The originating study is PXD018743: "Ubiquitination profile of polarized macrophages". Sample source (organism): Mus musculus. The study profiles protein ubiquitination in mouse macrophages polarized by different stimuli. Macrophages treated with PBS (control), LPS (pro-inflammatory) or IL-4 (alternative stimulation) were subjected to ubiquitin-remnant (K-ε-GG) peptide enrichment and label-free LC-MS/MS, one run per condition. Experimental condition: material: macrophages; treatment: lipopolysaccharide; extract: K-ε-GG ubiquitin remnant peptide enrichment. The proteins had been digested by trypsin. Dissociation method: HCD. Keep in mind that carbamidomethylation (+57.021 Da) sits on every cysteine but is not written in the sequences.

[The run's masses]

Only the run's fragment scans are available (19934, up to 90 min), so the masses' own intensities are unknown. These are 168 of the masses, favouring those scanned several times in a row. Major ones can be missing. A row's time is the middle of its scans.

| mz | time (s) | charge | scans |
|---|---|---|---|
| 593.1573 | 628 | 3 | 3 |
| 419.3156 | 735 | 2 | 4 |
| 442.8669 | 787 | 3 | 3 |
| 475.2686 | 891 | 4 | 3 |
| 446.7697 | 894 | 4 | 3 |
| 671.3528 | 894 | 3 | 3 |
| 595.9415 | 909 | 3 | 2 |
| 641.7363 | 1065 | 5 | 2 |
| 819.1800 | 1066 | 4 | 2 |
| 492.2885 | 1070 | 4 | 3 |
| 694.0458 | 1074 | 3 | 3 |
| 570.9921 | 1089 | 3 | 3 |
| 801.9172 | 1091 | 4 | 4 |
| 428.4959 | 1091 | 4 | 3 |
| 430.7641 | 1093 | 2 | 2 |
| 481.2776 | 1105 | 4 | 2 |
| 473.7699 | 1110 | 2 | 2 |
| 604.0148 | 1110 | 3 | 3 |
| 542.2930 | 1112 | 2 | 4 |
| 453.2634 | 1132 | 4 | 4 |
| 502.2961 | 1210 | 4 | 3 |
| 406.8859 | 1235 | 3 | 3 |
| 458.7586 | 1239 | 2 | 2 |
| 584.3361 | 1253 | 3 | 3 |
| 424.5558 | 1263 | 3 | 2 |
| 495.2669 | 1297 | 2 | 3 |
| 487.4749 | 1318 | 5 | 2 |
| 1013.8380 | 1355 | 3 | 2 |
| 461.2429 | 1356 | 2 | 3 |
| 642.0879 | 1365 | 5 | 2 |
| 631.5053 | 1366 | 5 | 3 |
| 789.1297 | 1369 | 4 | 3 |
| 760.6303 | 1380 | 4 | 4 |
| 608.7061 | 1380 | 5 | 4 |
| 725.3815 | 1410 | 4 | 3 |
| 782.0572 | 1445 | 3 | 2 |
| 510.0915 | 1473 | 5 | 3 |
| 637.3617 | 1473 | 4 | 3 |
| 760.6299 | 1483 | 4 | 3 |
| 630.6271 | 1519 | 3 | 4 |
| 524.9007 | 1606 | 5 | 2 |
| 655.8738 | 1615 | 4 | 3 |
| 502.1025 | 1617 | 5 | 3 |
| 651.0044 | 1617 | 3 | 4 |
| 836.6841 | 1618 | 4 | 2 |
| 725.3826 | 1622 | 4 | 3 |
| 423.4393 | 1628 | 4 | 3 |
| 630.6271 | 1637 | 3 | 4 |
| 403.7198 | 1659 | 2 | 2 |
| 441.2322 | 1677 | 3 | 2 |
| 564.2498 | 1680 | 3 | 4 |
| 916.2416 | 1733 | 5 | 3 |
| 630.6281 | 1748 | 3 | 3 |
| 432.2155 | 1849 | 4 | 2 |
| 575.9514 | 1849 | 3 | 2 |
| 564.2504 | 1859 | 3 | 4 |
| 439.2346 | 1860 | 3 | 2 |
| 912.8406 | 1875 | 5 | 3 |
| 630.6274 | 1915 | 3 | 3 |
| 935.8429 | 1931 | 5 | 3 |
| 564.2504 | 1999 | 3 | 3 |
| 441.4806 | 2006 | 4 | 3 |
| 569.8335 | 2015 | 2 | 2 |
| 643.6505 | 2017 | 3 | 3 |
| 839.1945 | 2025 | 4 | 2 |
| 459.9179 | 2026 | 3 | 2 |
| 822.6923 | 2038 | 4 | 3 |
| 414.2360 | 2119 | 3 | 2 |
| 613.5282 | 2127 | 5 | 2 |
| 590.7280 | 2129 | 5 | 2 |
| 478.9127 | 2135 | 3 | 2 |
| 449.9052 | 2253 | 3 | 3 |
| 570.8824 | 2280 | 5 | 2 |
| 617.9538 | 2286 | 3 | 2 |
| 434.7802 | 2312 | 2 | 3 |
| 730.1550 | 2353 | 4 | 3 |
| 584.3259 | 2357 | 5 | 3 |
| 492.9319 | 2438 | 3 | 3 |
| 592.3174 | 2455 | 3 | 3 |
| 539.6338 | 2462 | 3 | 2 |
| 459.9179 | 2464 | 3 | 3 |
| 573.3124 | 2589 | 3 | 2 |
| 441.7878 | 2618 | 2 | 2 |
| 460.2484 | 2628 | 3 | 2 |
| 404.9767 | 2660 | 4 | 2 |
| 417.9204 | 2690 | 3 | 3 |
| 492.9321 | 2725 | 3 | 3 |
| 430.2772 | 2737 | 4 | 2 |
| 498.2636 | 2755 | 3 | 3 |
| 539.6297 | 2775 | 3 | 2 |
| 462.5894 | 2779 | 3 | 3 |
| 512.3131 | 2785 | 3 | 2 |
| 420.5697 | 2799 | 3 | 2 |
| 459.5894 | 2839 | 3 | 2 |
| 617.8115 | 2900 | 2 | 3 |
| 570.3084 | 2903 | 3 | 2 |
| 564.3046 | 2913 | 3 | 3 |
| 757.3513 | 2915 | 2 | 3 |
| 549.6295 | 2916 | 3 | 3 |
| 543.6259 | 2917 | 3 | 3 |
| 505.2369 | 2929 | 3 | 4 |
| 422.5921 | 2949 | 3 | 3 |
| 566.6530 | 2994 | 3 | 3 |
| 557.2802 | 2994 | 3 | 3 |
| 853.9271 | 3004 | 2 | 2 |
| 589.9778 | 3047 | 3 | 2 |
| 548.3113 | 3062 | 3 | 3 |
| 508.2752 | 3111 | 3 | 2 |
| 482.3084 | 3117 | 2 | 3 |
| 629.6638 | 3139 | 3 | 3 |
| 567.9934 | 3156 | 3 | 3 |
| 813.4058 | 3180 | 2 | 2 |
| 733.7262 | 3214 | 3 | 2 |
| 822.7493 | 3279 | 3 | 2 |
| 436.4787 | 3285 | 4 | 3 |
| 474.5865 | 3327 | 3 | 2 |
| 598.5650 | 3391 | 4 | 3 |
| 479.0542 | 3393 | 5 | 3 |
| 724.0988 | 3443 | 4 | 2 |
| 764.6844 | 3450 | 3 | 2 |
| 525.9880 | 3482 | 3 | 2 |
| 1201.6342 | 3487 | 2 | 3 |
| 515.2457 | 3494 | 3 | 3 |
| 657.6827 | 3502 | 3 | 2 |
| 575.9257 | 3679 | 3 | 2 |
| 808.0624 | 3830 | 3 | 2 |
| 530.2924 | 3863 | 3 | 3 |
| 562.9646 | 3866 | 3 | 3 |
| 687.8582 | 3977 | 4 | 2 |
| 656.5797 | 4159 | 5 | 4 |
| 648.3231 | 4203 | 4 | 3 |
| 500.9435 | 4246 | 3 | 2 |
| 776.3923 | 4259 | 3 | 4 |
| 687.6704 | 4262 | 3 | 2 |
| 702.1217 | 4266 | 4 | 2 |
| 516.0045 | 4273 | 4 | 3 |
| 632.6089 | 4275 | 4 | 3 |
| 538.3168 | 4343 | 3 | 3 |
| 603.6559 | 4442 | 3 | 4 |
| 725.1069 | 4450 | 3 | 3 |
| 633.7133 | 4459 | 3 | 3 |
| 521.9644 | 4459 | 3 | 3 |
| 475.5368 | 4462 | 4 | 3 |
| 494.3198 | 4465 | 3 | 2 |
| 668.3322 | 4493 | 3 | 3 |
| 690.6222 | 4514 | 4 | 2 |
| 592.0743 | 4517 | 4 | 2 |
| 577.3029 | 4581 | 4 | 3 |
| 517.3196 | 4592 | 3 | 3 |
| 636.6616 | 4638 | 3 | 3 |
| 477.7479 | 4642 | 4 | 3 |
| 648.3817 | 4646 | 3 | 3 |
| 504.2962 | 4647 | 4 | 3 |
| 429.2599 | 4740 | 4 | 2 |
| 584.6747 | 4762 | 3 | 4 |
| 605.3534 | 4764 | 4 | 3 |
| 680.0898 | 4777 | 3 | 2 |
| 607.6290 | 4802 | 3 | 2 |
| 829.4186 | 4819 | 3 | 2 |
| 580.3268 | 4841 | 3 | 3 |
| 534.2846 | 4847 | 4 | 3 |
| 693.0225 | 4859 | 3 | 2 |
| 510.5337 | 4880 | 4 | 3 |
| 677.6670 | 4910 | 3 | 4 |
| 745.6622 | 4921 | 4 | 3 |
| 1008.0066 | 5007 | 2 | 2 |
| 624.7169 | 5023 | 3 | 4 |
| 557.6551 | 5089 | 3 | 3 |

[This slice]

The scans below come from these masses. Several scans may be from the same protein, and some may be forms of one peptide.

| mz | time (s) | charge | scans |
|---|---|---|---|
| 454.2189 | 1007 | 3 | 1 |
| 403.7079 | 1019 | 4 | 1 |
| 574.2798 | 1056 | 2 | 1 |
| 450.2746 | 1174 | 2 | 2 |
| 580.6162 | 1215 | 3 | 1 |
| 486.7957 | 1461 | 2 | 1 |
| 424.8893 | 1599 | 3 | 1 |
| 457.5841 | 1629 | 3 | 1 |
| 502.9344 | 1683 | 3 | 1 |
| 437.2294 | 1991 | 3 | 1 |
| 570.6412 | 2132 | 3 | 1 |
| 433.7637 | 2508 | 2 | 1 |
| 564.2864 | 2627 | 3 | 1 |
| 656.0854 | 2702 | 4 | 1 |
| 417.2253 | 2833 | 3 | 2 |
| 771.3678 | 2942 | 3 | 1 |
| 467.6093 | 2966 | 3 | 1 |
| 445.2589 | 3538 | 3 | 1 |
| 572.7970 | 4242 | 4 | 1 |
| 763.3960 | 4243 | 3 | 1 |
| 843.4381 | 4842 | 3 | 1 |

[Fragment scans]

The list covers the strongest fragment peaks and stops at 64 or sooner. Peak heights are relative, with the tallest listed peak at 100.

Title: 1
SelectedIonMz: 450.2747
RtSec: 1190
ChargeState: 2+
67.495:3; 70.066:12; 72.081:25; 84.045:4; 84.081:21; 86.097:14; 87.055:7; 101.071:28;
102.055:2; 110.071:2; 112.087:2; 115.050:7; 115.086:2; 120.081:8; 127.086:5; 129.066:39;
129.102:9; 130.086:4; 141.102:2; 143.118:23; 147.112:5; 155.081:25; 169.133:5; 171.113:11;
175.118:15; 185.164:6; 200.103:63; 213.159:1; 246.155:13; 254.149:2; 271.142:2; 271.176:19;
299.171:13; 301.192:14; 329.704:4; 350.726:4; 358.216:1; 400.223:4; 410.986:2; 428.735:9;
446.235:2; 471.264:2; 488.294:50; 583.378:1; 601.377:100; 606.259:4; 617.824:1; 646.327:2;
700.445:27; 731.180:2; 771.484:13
Ions assigned: y(1) +R at 175.118, y(2) +A at 246.155, y(3) +K[GG] at 488.294, y(4) +I at 601.377, y(4)++ at 301.192, y(5) +V at 700.445, y(5)++ at 350.726, y(6) +A at 771.484, b(2) +GA at 129.066, b(3) +A at 200.103, b(4) +V at 299.171, y(3)-NH3 at 471.264, a(2) at 101.071, a(4) at 271.176, internal AV-CO at 143.118, internal AV at 171.113, internal VI-CO at 185.164, internal VI at 213.159, imm. V at 72.081, imm. L/I at 86.097, imm. R-NH3 at 112.087
Top hit: GAAVIK[GG]AR
Assignment confidence: 0.99
Close rivals: none
From: Malate dehydrogenase, cytoplasmic (Mdh1, P14152)

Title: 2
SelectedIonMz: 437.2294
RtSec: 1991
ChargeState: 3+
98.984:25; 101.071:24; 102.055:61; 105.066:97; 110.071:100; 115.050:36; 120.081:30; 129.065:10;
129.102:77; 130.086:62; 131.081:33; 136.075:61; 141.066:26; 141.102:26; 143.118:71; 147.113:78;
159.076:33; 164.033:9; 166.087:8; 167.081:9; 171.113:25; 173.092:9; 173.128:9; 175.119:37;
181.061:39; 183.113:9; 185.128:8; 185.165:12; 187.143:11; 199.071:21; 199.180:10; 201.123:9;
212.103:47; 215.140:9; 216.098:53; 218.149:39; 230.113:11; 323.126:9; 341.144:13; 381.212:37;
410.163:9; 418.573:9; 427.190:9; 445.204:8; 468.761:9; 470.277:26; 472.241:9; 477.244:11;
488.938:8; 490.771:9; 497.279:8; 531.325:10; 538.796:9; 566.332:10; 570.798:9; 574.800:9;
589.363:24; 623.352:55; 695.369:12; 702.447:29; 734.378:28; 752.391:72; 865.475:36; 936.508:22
Ions assigned: y(1) +K at 147.113, y(2) +A at 218.149, y(3) +Y at 381.212, y(4) +K[GG] at 623.352, y(5) +E at 752.391, y(6) +L at 865.475, y(7) +A at 936.508, y(7)++ at 468.761, b(2) +SQ at 216.098, b(5) +GTA at 445.204, y(1)-H2O at 129.102, y(1)-NH3 at 130.086, y(2)-NH3 at 201.123, y(5)-H2O at 734.378, b(2)-NH3 at 199.071, b(5)-H2O at 427.190, internal GTA-H2O at 212.103, internal GTA at 230.113, internal K[GG]YA at 477.244, imm. Q at 101.071, imm. E at 102.055, imm. Y at 136.075
Top hit: SQGTALEK[GG]YAK
Assignment confidence: 0.99
Close rivals: none
From: Malate dehydrogenase, cytoplasmic (Mdh1, P14152)

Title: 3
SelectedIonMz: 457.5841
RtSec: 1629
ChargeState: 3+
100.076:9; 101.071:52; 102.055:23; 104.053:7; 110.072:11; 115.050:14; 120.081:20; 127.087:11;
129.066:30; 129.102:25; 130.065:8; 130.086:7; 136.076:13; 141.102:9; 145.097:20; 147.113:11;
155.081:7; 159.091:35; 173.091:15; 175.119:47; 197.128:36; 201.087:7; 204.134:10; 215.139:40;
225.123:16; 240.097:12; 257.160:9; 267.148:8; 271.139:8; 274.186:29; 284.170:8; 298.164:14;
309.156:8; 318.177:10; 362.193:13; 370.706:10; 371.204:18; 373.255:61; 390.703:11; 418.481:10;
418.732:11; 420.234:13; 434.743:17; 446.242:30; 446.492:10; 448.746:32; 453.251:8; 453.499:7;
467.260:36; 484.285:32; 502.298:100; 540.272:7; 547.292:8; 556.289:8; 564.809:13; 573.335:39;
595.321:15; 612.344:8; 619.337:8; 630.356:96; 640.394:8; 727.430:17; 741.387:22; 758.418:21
Ions assigned: y(1) +R at 175.119, y(2) +V at 274.186, y(3) +V at 373.255, y(4) +E at 502.298, y(5) +A at 573.335, y(6) +G at 630.356, y(7) +Q at 758.418, y(9)++ +K[GG]Q at 564.809, b(5) at 741.387, y(2)-NH3 at 257.160, y(4)-H2O at 484.285, y(6)-H2O at 612.344, y(7)-H2O++ at 370.706, b(2)-H2O at 225.123, b(3)-H2O at 467.260, b(4)-H2O at 595.321, b(4)-H2O++ at 298.164, b(5)-H2O++ at 362.193, b(6)-H2O++ at 390.703, b(9)-H2O++ at 540.272, a(1) at 102.055, a(2) at 215.139, internal GA at 129.066, internal AE-CO at 173.091, internal AE at 201.087, internal K[GG]Q at 371.204, imm. Q at 101.071
Top hit: ELK[GG]QQGAEVVR
Assignment confidence: 0.99
Close rivals: none
From: NmrA-like family domain-containing protein 1 (Nmral1, Q8K2T1)

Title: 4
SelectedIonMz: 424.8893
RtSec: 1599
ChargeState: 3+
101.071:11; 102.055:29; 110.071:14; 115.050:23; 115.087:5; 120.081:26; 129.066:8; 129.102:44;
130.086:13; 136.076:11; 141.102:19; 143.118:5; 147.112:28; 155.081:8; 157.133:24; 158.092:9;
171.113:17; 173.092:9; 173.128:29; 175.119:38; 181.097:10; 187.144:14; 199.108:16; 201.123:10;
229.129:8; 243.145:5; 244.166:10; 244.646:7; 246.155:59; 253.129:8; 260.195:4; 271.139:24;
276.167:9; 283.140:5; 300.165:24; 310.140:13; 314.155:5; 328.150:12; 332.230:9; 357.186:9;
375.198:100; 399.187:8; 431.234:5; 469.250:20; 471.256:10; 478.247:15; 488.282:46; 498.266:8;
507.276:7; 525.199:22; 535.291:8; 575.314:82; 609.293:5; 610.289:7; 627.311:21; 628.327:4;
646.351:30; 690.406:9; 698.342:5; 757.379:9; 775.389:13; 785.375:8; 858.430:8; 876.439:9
Ions assigned: y(1) +R at 175.119, y(2) +A at 246.155, y(3) +E at 375.198, y(4) +I at 488.282, y(4)++ at 244.646, y(5) +S at 575.314, y(6) +A at 646.351, y(7) +E at 775.389, y(8) +T at 876.439, b(2) +GK[GG] at 300.165, b(4) +PT at 498.266, b(5) +E at 627.311, b(5)++ at 314.155, b(6) +A at 698.342, b(7) +S at 785.375, y(1)-NH3 at 158.092, y(2)-NH3 at 229.129, y(3)-H2O at 357.186, y(4)-NH3 at 471.256, y(7)-H2O at 757.379, y(8)-H2O at 858.430, y(9)-H2O++ at 478.247, b(2)-NH3 at 283.140, b(5)-H2O at 609.293, b(5)-NH3 at 610.289, internal PT-CO at 171.113, internal SI-CO at 173.128, internal PT-H2O at 181.097, internal PT at 199.108, internal SI at 201.123, internal PTE-H2O at 310.140, internal PTE at 328.150, internal PTEA at 399.187, imm. E at 102.055
Top hit: GK[GG]PTEASIEAR
Assignment confidence: 0.99
Close rivals: none
From: Protein SDA1 homolog (Sdad1, Q80UZ2)

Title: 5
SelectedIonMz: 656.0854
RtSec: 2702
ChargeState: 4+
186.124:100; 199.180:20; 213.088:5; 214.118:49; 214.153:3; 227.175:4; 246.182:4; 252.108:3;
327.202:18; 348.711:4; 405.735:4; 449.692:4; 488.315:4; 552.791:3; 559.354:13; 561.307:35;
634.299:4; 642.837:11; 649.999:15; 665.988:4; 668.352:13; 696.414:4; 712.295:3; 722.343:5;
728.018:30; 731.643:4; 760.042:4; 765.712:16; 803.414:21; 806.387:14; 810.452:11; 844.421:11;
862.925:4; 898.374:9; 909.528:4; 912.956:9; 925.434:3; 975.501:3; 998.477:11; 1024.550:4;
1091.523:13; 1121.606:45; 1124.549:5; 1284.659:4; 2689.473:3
Ions assigned: y(2) +VK at 246.182, y(3) +K[GG] at 488.315, y(4) +A at 559.354, y(5) +H at 696.414, y(5)++ at 348.711, y(6) +N at 810.452, y(6)++ at 405.735, y(7) +V at 909.528, y(8) +D at 1024.550, y(9) +P at 1121.606, y(9)++ at 561.307, y(10) +Y at 1284.659, y(10)++ at 642.837, y(14)++ at 844.421, y(15)++ +H at 912.956, y(17)++ +GN at 998.477, y(17)+++ at 665.988, y(18)++ +W at 1091.523, y(18)+++ at 728.018, y(19)+++ +I at 765.712, y(20)+++ +I at 803.414, b(2) +NV at 214.118, b(3) +I at 327.202, y(9)-NH3++ at 552.791, a(2) at 186.124, internal II-CO at 199.180, internal PD at 213.088, internal II at 227.175, internal NH at 252.108
Top hit: NVIIWGNHSSTQYPDVNHAK[GG]VK
Assignment confidence: 0.99
Close rivals: none
From: Malate dehydrogenase, cytoplasmic (Mdh1, P14152)

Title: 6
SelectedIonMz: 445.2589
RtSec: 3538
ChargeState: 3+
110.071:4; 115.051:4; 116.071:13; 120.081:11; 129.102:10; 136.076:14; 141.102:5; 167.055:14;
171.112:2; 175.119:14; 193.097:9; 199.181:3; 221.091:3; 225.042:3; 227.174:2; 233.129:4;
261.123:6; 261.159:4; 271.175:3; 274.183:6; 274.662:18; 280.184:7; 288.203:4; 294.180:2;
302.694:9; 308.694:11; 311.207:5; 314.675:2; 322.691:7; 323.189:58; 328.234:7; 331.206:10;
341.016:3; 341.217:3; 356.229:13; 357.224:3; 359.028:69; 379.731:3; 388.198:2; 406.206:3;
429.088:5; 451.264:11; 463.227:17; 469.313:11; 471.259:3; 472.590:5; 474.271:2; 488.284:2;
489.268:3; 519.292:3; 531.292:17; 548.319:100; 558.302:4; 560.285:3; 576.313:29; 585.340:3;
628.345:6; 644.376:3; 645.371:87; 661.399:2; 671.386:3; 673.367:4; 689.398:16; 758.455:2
Ions assigned: y(1) +R at 175.119, y(2) +L at 288.203, y(3) +Y at 451.264, y(4) +P at 548.319, y(4)++ at 274.662, y(5) +P at 645.371, y(5)++ at 323.189, y(6) +L at 758.455, y(6)++ at 379.731, b(2) +GY at 221.091, b(3) +K[GG] at 463.227, b(4) +L at 576.313, b(5) +L at 689.398, y(2)-NH3 at 271.175, y(4)-NH3 at 531.292, y(5)-NH3 at 628.345, y(5)-NH3++ at 314.675, b(4)-H2O at 558.302, b(5)-H2O at 671.386, a(2) at 193.097, a(5) at 661.399, internal LL-CO at 199.181, internal LL at 227.174, internal PY-CO at 233.129, internal PY at 261.123, internal K[GG]L-CO at 328.234, internal K[GG]L at 356.229, internal YK[GG] at 406.206, internal K[GG]LL at 469.313, internal LPPY at 471.259, internal YK[GG]L at 519.292, imm. Y at 136.076
Top hit: GYK[GG]LLPPYLR
Assignment confidence: 0.99
Close rivals: none
From: Nicotinamide phosphoribosyltransferase (Nampt, Q99KQ4)

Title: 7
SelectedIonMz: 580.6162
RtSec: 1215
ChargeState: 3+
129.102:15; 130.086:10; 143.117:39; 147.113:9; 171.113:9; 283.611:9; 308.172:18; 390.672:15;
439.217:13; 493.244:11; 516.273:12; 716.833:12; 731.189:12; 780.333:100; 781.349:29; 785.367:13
Ions assigned: y(1) +K at 147.113, y(3) +YE at 439.217, y(6) +PED at 780.333, y(6)++ at 390.672, y(11)++ at 716.833, y(12)++ +H at 785.367, b(2) +AV at 171.113, b(3) +H at 308.172, b(5) +HA at 516.273, y(1)-H2O at 129.102, y(1)-NH3 at 130.086, a(2) at 143.117
Top hit: AVHHAK[GG]TTPEDYEK
Assignment confidence: 0.90
Close rivals: none
From: NmrA-like family domain-containing protein 1 (Nmral1, Q8K2T1)

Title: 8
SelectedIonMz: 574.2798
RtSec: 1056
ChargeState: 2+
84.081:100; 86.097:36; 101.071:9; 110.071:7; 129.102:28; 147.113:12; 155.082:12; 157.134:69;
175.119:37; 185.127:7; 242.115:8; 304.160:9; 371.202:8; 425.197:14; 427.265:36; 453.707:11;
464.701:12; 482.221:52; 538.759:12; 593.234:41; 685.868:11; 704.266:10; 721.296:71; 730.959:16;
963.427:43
Ions assigned: y(1) +R at 175.119, y(2) +E at 304.160, y(4) +CE at 593.234, y(5) +Q at 721.296, y(6) +K[GG] at 963.427, y(6)++ at 482.221, y(7)++ +L at 538.759, b(2) +AL at 185.127, b(3) +K[GG] at 427.265, y(5)-NH3 at 704.266, a(2) at 157.134, internal K[GG]Q at 371.202, imm. L/I at 86.097, imm. Q at 101.071
Top hit: ALK[GG]QCEER
Assignment confidence: 0.99
Close rivals: none
From: Lysosomal cobalamin transport escort protein LMBD1 (Lmbrd1, Q8K0B2)

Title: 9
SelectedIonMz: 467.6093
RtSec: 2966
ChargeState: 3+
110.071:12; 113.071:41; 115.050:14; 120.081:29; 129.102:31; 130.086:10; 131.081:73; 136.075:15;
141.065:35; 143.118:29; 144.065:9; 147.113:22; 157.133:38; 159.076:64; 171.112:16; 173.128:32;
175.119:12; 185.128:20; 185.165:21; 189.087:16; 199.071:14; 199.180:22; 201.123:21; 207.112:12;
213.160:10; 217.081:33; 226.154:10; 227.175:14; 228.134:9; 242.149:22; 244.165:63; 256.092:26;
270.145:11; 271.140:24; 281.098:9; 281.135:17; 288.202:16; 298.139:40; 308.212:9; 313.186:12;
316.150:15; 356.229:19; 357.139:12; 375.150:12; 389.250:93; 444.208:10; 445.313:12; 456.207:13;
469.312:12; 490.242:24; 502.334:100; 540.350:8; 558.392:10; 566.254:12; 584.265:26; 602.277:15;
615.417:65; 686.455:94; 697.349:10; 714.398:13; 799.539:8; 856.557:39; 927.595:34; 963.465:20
Ions assigned: y(1) +K at 147.113, y(2) +K[GG] at 389.250, y(3) +I at 502.334, y(4) +L at 615.417, y(4)++ at 308.212, y(5) +A at 686.455, y(6) +I at 799.539, y(7) +G at 856.557, y(8) +A at 927.595, b(2) +GT at 159.076, b(4) +DT at 375.150, b(7) +VAG at 602.277, y(1)-H2O at 129.102, y(1)-NH3 at 130.086, b(2)-H2O at 141.065, b(3)-H2O at 256.092, b(4)-H2O at 357.139, b(5)-H2O at 456.207, b(7)-H2O at 584.265, b(8)-H2O at 697.349, a(2) at 131.081, internal VA-CO at 143.118, internal IA-CO at 157.133, internal VA at 171.112, internal TV-CO at 173.128, internal IA at 185.128, internal TD-CO at 189.087, internal TD-H2O at 199.071, internal LI-CO at 199.180, internal TV at 201.123, internal TD at 217.081, internal LI at 227.175, internal VAG at 228.134, internal AGI at 242.149, internal DTV-H2O at 298.139, internal AGIA at 313.186, internal DTV at 316.150, internal IK[GG] at 356.229, internal LIK[GG] at 469.312, internal ALIK[GG] at 540.350
Top hit: GTDTVAGIALIK[GG]K
Assignment confidence: 0.99
Close rivals: none
From: Nicotinamide phosphoribosyltransferase (Nampt, Q99KQ4)

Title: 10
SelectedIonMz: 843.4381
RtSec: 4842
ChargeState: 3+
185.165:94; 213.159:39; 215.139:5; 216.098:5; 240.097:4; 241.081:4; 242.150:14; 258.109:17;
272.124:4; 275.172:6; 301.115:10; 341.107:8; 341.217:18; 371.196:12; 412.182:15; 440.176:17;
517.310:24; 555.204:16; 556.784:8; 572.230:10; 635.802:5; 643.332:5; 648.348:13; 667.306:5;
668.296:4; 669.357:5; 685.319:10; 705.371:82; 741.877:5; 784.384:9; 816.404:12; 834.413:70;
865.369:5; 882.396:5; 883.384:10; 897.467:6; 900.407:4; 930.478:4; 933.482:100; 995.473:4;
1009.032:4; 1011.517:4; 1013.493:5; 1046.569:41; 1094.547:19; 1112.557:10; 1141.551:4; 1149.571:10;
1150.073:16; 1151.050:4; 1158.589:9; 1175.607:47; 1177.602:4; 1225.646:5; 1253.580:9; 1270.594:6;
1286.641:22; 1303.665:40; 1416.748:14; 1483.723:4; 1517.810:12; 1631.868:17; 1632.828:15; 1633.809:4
Ions assigned: y(2) +QK at 275.172, y(3) +K[GG] at 517.310, y(4) +M at 648.348, y(5) +G at 705.371, y(6) +E at 834.413, y(7) +V at 933.482, y(8) +I at 1046.569, y(9) +E at 1175.607, y(10) +Q at 1303.665, y(11) +L at 1416.748, y(12) +T at 1517.810, y(15)++ +DIN at 930.478, y(19)++ at 1094.547, y(20)++ +Q at 1158.589, b(2) +VI at 213.159, b(3) +Q at 341.217, b(7) at 669.357, b(8) +D at 784.384, b(9) +I at 897.467, b(10) +N at 1011.517, b(11) +T at 1112.557, b(12) +L at 1225.646, y(6)-H2O at 816.404, y(10)-NH3 at 1286.641, y(10)-H2O++ at 643.332, y(20)-H2O++ at 1149.571, y(20)-NH3++ at 1150.073, a(2) at 185.165, internal TL at 215.139, internal NT at 216.098, internal QE-H2O at 240.097, internal IQ at 242.150, internal QE at 258.109, internal DGV at 272.124, internal QGD at 301.115
Top hit: VIQGDGVDINTLQEIVEGMK[GG]QK
Assignment confidence: 0.99
Close rivals: none
From: Nicotinamide phosphoribosyltransferase (Nampt, Q99KQ4)

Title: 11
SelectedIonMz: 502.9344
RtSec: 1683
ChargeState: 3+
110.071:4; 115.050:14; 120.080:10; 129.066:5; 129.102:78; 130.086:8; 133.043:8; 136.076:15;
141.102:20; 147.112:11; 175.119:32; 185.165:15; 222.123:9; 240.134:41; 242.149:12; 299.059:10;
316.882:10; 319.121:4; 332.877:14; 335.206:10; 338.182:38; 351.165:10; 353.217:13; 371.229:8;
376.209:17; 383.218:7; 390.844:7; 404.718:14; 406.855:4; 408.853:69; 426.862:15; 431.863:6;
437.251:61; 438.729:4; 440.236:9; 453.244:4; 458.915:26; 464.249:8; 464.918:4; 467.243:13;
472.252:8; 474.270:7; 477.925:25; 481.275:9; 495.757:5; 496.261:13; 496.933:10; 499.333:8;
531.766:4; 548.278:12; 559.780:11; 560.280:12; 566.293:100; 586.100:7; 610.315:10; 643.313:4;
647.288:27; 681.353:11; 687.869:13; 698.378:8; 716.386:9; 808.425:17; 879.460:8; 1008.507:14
Ions assigned: y(1) +R at 175.119, y(2) +Y at 338.182, y(3) +V at 437.251, y(4) +E at 566.293, y(5) +K[GG] at 808.425, y(5)++ at 404.718, y(6) +A at 879.460, y(6)++ at 440.236, y(7) +E at 1008.507, b(3) +EKI at 371.229, y(4)-H2O at 548.278, y(7)-H2O++ at 495.757, y(8)-H2O++ at 559.780, y(8)-NH3++ at 560.280, b(2)-H2O at 240.134, b(3)-H2O at 353.217, b(4)-H2O at 481.275, b(5)-H2O at 610.315, b(6)-H2O at 681.353, prec-H2O+++ at 496.933, internal IQ at 242.149, imm. Y at 136.076
Top hit: EKIQEAK[GG]EVYR
Assignment confidence: 0.99
Close rivals: none
From: Nicotinamide phosphoribosyltransferase (Nampt, Q99KQ4)

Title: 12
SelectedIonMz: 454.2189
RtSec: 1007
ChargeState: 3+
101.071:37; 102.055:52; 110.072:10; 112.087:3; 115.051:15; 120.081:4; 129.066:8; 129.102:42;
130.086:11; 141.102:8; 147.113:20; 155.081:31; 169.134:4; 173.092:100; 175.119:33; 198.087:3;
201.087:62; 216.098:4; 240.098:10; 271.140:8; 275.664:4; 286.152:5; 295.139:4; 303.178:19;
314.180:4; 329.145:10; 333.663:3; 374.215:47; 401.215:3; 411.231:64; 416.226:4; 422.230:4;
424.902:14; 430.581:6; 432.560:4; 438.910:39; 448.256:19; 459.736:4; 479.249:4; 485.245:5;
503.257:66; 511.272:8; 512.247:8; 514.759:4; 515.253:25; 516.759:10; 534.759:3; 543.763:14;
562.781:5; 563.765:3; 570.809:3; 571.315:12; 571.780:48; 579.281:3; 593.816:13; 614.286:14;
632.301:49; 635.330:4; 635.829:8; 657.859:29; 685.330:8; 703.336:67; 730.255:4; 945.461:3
Ions assigned: y(1) +R at 175.119, y(2) +Q at 303.178, y(3) +A at 374.215, y(4) +E at 503.257, y(5) +E at 632.301, y(6) +A at 703.336, y(8)++ +SK[GG] at 516.759, b(2) +AE at 201.087, b(3) +Q at 329.145, y(2)-NH3 at 286.152, y(4)-H2O at 485.245, y(5)-H2O at 614.286, y(6)-H2O at 685.330, y(9)-H2O++ at 571.780, a(2) at 173.092, internal QS-H2O at 198.087, internal QS at 216.098, internal K[GG]A at 314.180, internal SK[GG]A at 401.215, imm. Q at 101.071, imm. E at 102.055, imm. R-NH3 at 112.087
Top hit: AEQSK[GG]AEEAQR
Assignment confidence: 0.99
Close rivals: none
From: E3 ubiquitin-protein ligase UBR2 (Ubr2, Q6WKZ8)

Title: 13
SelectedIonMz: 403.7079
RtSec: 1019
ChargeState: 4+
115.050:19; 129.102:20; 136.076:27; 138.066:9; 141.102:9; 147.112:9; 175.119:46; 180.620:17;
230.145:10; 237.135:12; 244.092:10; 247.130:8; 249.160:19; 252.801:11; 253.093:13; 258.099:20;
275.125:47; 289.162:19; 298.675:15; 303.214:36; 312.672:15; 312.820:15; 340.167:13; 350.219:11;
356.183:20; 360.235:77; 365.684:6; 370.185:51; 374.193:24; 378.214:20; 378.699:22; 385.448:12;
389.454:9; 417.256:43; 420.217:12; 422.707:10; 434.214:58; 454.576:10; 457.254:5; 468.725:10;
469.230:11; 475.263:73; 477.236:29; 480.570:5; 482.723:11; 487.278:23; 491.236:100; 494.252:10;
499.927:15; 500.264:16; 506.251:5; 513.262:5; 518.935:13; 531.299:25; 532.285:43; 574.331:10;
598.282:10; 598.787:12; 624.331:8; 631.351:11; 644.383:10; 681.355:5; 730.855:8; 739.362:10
Ions assigned: y(1) +R at 175.119, y(2) +K[GG] at 417.256, y(3) +D at 532.285, y(4) +V at 631.351, b(2) +HH at 275.125, b(2)++ at 138.066, b(3) +V at 374.193, b(4) +L at 487.278, b(5) +H at 624.331, b(5)++ at 312.672, b(6) +D at 739.362, b(6)++ at 370.185, b(7)++ +Q at 434.214, b(8)++ +N at 491.236, b(10)++ +VD at 598.282, b(3)-H2O at 356.183, b(8)-NH3++ at 482.723, internal HV at 237.135, internal DQ at 244.092, internal HD at 253.093, internal HVL at 350.219, b(10)++ isotope at 598.787
Top hit: HHVLHDQNVDK[GG]R
Assignment confidence: 0.99
Close rivals: none
From: 2-oxoglutarate dehydrogenase complex component E1 (Ogdh, Q60597)

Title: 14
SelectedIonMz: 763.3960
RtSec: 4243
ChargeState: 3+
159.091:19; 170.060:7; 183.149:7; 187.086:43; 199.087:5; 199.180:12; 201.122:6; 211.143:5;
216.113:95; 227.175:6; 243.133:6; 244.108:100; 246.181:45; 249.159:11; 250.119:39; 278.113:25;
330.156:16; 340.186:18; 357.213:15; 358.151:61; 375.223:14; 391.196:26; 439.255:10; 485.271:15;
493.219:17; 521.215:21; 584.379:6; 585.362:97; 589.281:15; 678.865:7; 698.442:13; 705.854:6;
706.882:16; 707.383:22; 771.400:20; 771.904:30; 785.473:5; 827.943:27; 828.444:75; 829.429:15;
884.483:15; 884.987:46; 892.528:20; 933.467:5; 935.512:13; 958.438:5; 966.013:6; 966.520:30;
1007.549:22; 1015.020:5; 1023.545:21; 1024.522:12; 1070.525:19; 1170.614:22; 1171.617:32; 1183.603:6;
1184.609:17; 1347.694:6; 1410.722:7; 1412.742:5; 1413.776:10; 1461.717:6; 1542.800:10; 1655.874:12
Ions assigned: y(2) +VK at 246.181, y(3) +E at 375.223, y(5) +PI at 585.362, y(6) +L at 698.442, y(8) +GH at 892.528, y(9) +D at 1007.549, y(10) +Y at 1170.614, y(11) +K[GG] at 1412.742, y(11)++ at 706.882, y(12)++ +E at 771.400, y(13)++ +L at 827.943, y(14)++ +I at 884.483, y(15)++ +Y at 966.013, b(2) +GW at 244.108, b(3) +N at 358.151, b(4) +Y at 521.215, y(3)-H2O at 357.213, a(2) at 216.113, a(3) at 330.156, a(4) at 493.219, internal LP-CO at 183.149, internal IL-CO at 199.180, internal LP at 211.143, internal IL at 227.175, internal LE at 243.133, internal NY-CO at 250.119, internal NY at 278.113, internal PIE at 340.186, internal NYI at 391.196, internal PIEV at 439.255, internal LEK[GG] at 485.271, imm. W at 159.091, y(11)++ isotope at 707.383, y(12)++ isotope at 771.904
Top hit: GWNYILEK[GG]YDGHLPIEVK
Assignment confidence: 0.99
Close rivals: none
From: Nicotinamide phosphoribosyltransferase (Nampt, Q99KQ4)

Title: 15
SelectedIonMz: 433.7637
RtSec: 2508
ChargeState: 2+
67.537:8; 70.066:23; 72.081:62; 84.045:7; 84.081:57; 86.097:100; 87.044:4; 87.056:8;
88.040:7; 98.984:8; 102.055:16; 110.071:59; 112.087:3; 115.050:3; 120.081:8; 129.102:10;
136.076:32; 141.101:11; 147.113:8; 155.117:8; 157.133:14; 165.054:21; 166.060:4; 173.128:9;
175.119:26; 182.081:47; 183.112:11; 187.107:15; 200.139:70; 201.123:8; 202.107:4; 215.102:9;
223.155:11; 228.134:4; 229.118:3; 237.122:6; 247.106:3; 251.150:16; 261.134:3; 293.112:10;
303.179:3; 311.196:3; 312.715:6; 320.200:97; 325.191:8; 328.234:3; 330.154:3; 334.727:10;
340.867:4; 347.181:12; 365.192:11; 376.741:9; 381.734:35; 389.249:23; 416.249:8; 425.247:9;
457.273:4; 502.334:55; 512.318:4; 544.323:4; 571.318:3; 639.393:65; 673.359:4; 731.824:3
Ions assigned: y(1) +R at 175.119, y(3) +TL at 389.249, y(4) +L at 502.334, y(5) +H at 639.393, y(5)++ at 320.200, y(6)++ +I at 376.741, b(2) +NI at 228.134, b(3) +H at 365.192, y(5)-H2O++ at 311.196, b(3)-H2O at 347.181, a(1) at 87.056, a(2) at 200.139, prec-NH3++ at 425.247, internal IH-CO at 223.155, internal IH at 251.150, imm. L/I at 86.097, imm. H at 110.071, imm. R-NH3 at 112.087
Top hit: NIHLTLR
Assignment confidence: 0.70
Close rivals: none
From: NmrA-like family domain-containing protein 1 (Nmral1, Q8K2T1), if the peptide is right

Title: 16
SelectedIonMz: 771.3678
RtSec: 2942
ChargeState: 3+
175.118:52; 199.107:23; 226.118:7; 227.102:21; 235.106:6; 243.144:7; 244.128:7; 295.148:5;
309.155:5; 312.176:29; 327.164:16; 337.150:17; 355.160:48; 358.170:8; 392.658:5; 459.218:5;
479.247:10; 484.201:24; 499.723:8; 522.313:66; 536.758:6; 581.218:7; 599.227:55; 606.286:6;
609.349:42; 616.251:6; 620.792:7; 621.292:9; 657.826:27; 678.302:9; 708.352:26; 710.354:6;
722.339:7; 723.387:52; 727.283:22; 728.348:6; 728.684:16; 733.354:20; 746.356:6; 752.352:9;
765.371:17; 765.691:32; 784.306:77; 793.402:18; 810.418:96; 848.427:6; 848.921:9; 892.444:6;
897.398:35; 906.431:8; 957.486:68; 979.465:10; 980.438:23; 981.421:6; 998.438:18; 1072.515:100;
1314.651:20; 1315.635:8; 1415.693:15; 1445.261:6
Ions assigned: nothing assigned
Top hit: no peptide assigned

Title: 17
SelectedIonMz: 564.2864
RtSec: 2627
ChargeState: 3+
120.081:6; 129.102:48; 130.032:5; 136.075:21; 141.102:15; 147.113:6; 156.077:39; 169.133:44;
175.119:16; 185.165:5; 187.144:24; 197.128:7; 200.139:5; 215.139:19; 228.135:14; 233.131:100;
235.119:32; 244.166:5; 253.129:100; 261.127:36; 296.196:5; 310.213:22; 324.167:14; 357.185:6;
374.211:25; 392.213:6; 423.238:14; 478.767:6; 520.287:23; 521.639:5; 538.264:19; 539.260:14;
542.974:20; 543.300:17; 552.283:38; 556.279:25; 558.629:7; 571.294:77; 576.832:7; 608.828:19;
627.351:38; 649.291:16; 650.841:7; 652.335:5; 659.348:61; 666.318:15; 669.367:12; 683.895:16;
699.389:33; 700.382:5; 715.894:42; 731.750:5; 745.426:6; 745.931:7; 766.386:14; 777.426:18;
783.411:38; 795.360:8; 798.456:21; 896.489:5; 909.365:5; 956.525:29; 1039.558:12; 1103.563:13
Ions assigned: y(1) +H at 156.077, y(2) +P at 253.129, y(3) +A at 324.167, y(4) +V at 423.238, y(5) +D at 538.264, y(6) +Q at 666.318, y(7) +E at 795.360, b(2) +K[GG]N at 357.185, b(4) +AQ at 556.279, b(5) +L at 669.367, b(6) +N at 783.411, b(6)++ at 392.213, b(7) +I at 896.489, y(2)-H2O at 235.119, y(6)-NH3 at 649.291, b(4)-NH3 at 539.260, b(5)-NH3 at 652.335, b(6)-NH3 at 766.386
Top hit: K[GG]NAQLNIEQDVAPH
Assignment confidence: 0.99
Close rivals: none
From: Nicotinamide phosphoribosyltransferase (Nampt, Q99KQ4)
Likely interfering peptide: M[Oxidation]LITIM[Oxidation]GTVKPNANR/3 at m/z 564.31, with y(1) at 175.119, b(2) at 261.127, b(3) at 374.211, y(5) at 571.294, y(6) at 699.389, y(7) at 798.456, y(9) at 956.525, y(10) at 1103.563

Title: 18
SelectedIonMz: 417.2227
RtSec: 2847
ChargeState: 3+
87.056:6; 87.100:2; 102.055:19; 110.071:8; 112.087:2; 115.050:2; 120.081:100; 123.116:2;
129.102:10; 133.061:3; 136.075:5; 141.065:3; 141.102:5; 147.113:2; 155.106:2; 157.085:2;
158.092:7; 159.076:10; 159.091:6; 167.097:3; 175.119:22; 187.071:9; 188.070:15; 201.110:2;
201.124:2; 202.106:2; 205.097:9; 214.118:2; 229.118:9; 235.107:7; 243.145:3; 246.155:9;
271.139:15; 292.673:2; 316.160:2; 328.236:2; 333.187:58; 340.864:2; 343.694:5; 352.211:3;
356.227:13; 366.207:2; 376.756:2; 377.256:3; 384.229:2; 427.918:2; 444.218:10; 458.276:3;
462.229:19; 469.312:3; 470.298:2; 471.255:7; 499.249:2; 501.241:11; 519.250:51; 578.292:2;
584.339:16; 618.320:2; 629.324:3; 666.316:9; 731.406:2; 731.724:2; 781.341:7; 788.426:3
Ions assigned: y(1) +R at 175.119, y(2) +A at 246.155, y(3) +S at 333.187, y(3)++ at 167.097, y(4) +E at 462.229, y(5) +G at 519.250, y(6) +F at 666.316, y(7) +D at 781.341, b(2) +LK[GG] at 356.227, b(3) +I at 469.312, b(4) +D at 584.339, b(4)++ at 292.673, b(5) +F at 731.406, b(5)++ at 366.207, b(6) +G at 788.426, y(1)-NH3 at 158.092, y(3)-NH3 at 316.160, y(4)-H2O at 444.218, y(5)-H2O at 501.241, a(2) at 328.236, internal SA-H2O at 141.065, internal SA at 159.076, internal GE at 187.071, internal ID-CO at 201.124, internal FG at 205.097, internal ID at 229.118, internal K[GG]ID at 471.255, internal K[GG]IDF at 618.320, imm. E at 102.055, imm. R-NH3 at 112.087, imm. F at 120.081
Top hit: LK[GG]IDFGESAR
Assignment confidence: 0.99
Close rivals: none
From: Guanine nucleotide-binding protein G(i) subunit alpha-3 (Gnai3, Q9DC51)

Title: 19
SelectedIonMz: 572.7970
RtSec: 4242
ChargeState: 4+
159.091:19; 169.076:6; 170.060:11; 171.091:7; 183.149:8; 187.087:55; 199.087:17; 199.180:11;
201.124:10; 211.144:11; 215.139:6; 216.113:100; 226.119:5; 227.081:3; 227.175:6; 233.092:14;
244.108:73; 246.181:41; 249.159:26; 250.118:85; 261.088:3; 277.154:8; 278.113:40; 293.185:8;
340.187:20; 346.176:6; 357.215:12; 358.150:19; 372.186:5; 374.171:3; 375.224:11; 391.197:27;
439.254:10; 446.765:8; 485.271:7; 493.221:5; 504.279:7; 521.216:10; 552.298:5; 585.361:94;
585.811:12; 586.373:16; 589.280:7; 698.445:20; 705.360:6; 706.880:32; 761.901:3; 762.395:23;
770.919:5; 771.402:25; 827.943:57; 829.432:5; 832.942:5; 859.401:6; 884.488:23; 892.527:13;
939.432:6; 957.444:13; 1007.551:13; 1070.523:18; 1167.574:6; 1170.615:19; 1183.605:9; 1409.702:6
The same neutral mass as scan 14, at another charge and at about the same time. The peaks in common include scan 14's y(6), y(8), y(9), y(10), y(11)++, y(12)++, y(13)++ and y(14)++.
Ions assigned: y(2) +VK at 246.181, y(3) +E at 375.224, y(5) +PI at 585.361, y(5)++ at 293.185, y(6) +L at 698.445, y(8) +GH at 892.527, y(8)++ at 446.765, y(9) +D at 1007.551, y(9)++ at 504.279, y(10) +Y at 1170.615, y(10)++ at 585.811, y(11)++ +K[GG] at 706.880, y(12)++ +E at 771.402, y(13)++ +L at 827.943, y(13)+++ at 552.298, y(14)++ +I at 884.488, b(2) +GW at 244.108, b(3) +N at 358.150, b(4) +Y at 521.216, y(3)-H2O at 357.215, y(12)-H2O++ at 762.395, b(7)-NH3 at 859.401, a(2) at 216.113, a(4) at 493.221, internal LP-CO at 183.149, internal IL-CO at 199.180, internal LP at 211.144, internal IL at 227.175, internal YI-CO at 249.159, internal NY-CO at 250.118, internal YI at 277.154, internal NY at 278.113, internal PIE at 340.187, internal EK[GG] at 372.186, internal NYI at 391.197, internal PIEV at 439.254, internal LEK[GG] at 485.271, imm. W at 159.091
Top hit: GWNYILEK[GG]YDGHLPIEVK
Assignment confidence: 0.99
Close rivals: none
From: Nicotinamide phosphoribosyltransferase (Nampt, Q99KQ4)

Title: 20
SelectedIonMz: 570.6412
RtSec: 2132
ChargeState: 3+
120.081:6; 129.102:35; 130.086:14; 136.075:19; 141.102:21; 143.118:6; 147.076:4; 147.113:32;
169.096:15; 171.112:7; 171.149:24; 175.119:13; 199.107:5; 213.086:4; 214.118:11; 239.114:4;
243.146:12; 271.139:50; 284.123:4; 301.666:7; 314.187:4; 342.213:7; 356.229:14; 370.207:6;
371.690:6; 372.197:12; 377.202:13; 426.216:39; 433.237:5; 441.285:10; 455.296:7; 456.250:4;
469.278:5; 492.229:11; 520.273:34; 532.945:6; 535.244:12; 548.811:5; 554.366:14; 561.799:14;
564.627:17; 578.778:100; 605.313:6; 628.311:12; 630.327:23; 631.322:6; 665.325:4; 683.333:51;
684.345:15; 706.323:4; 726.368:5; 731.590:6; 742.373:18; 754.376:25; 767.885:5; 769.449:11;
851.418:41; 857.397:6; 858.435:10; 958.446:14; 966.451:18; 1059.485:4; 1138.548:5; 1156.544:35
Ions assigned: y(1) +K at 147.113, y(3) +TE at 377.202, y(4) +D at 492.229, y(5) +I at 605.313, y(6) +H at 742.373, y(6)++ at 371.690, y(7) +D at 857.397, y(8) +T at 958.446, y(9) +T at 1059.485, y(10) +P at 1156.544, y(10)++ at 578.778, y(11)++ +V at 628.311, y(13)+++ +K[GG]V at 532.945, b(2) +LK[GG] at 356.229, b(3) +V at 455.296, b(4) +V at 554.366, y(1)-H2O at 129.102, y(1)-NH3 at 130.086, internal PTTDHI at 665.325
Top hit: LK[GG]VVPTTDHIDTEK
Assignment confidence: 0.99
Close rivals: none
From: TIP41-like protein (Tiprl, Q8BH58)

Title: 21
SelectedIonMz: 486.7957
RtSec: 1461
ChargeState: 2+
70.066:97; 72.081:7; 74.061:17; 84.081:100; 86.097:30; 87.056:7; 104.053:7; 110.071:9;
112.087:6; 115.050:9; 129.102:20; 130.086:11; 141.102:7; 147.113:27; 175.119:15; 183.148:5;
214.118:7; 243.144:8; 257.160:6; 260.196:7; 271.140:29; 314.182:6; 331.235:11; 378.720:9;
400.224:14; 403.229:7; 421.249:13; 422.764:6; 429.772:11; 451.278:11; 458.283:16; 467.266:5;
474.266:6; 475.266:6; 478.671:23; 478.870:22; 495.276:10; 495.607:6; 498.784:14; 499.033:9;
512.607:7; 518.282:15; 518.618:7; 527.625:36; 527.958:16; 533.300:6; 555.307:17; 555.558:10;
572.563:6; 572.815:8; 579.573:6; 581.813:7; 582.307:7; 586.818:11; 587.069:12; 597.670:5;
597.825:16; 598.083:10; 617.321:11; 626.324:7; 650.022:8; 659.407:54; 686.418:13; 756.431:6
Ions assigned: y(1) +K at 147.113, y(2) +L at 260.196, y(3) +A at 331.235, y(6) +SQI at 659.407, y(7)++ +K[GG] at 451.278, b(2) +AK[GG] at 314.182, y(1)-H2O at 129.102, y(1)-NH3 at 130.086, imm. K-NH3 at 84.081, imm. L/I at 86.097
Top hit: AK[GG]SQIALK
Assignment confidence: 0.99
Close rivals: none
From: Malate dehydrogenase, cytoplasmic (Mdh1, P14152)

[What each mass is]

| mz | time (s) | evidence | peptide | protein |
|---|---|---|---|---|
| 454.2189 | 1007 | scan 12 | AEQSK[GG]AEEAQR | Ubr2 |
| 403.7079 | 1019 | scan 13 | HHVLHDQNVDK[GG]R | Ogdh |
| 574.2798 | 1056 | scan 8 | ALK[GG]QCEER | Lmbrd1 |
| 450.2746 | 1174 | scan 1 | GAAVIK[GG]AR | Mdh1 |
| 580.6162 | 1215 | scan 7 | AVHHAK[GG]TTPEDYEK | Nmral1 |
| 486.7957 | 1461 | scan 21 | AK[GG]SQIALK | Mdh1 |
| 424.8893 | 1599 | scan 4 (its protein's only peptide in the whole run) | GK[GG]PTEASIEAR | Sdad1 (rests on one peptide) |
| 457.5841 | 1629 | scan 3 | ELK[GG]QQGAEVVR | Nmral1 |
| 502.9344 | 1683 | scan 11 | EKIQEAK[GG]EVYR | Nampt |
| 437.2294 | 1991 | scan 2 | SQGTALEK[GG]YAK | Mdh1 |
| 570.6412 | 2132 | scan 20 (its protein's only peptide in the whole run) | LK[GG]VVPTTDHIDTEK | Tiprl (rests on one peptide) |
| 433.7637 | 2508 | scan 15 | NIHLTLR (uncertain) | Nmral1, if the peptide is right |
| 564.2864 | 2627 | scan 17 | K[GG]NAQLNIEQDVAPH | Nampt |
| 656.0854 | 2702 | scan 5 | NVIIWGNHSSTQYPDVNHAK[GG]VK | Mdh1 |
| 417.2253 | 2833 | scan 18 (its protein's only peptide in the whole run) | LK[GG]IDFGESAR | Gnai3 (rests on one peptide) |
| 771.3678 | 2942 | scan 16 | not assigned | - |
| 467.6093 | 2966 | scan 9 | GTDTVAGIALIK[GG]K | Nampt |
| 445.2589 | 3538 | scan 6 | GYK[GG]LLPPYLR | Nampt |
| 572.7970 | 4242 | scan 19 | GWNYILEK[GG]YDGHLPIEVK | Nampt |
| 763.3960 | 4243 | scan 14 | GWNYILEK[GG]YDGHLPIEVK | Nampt |
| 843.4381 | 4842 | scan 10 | VIQGDGVDINTLQEIVEGMK[GG]QK | Nampt |

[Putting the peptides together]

- Scans 1, 2, 5 and 21: 4 peptides of Malate dehydrogenase, cytoplasmic (Mdh1, P14152). These scans cover residues 111-121, 163-170, 180-201 and 231-238 of its 334 residues.
- Scans 3 and 7: 2 peptides of NmrA-like family domain-containing protein 1 (Nmral1, Q8K2T1). These scans cover residues 46-56 and 245-258 of its 309 residues. Scan 15 may belong here too.
- Scans 6, 9, 10, 11, 14, 17 and 19: 6 peptides of Nicotinamide phosphoribosyltransferase (Nampt, Q99KQ4). These scans cover residues 78-88, 100-117, 217-229, 340-371 and 478-491 of its 491 residues.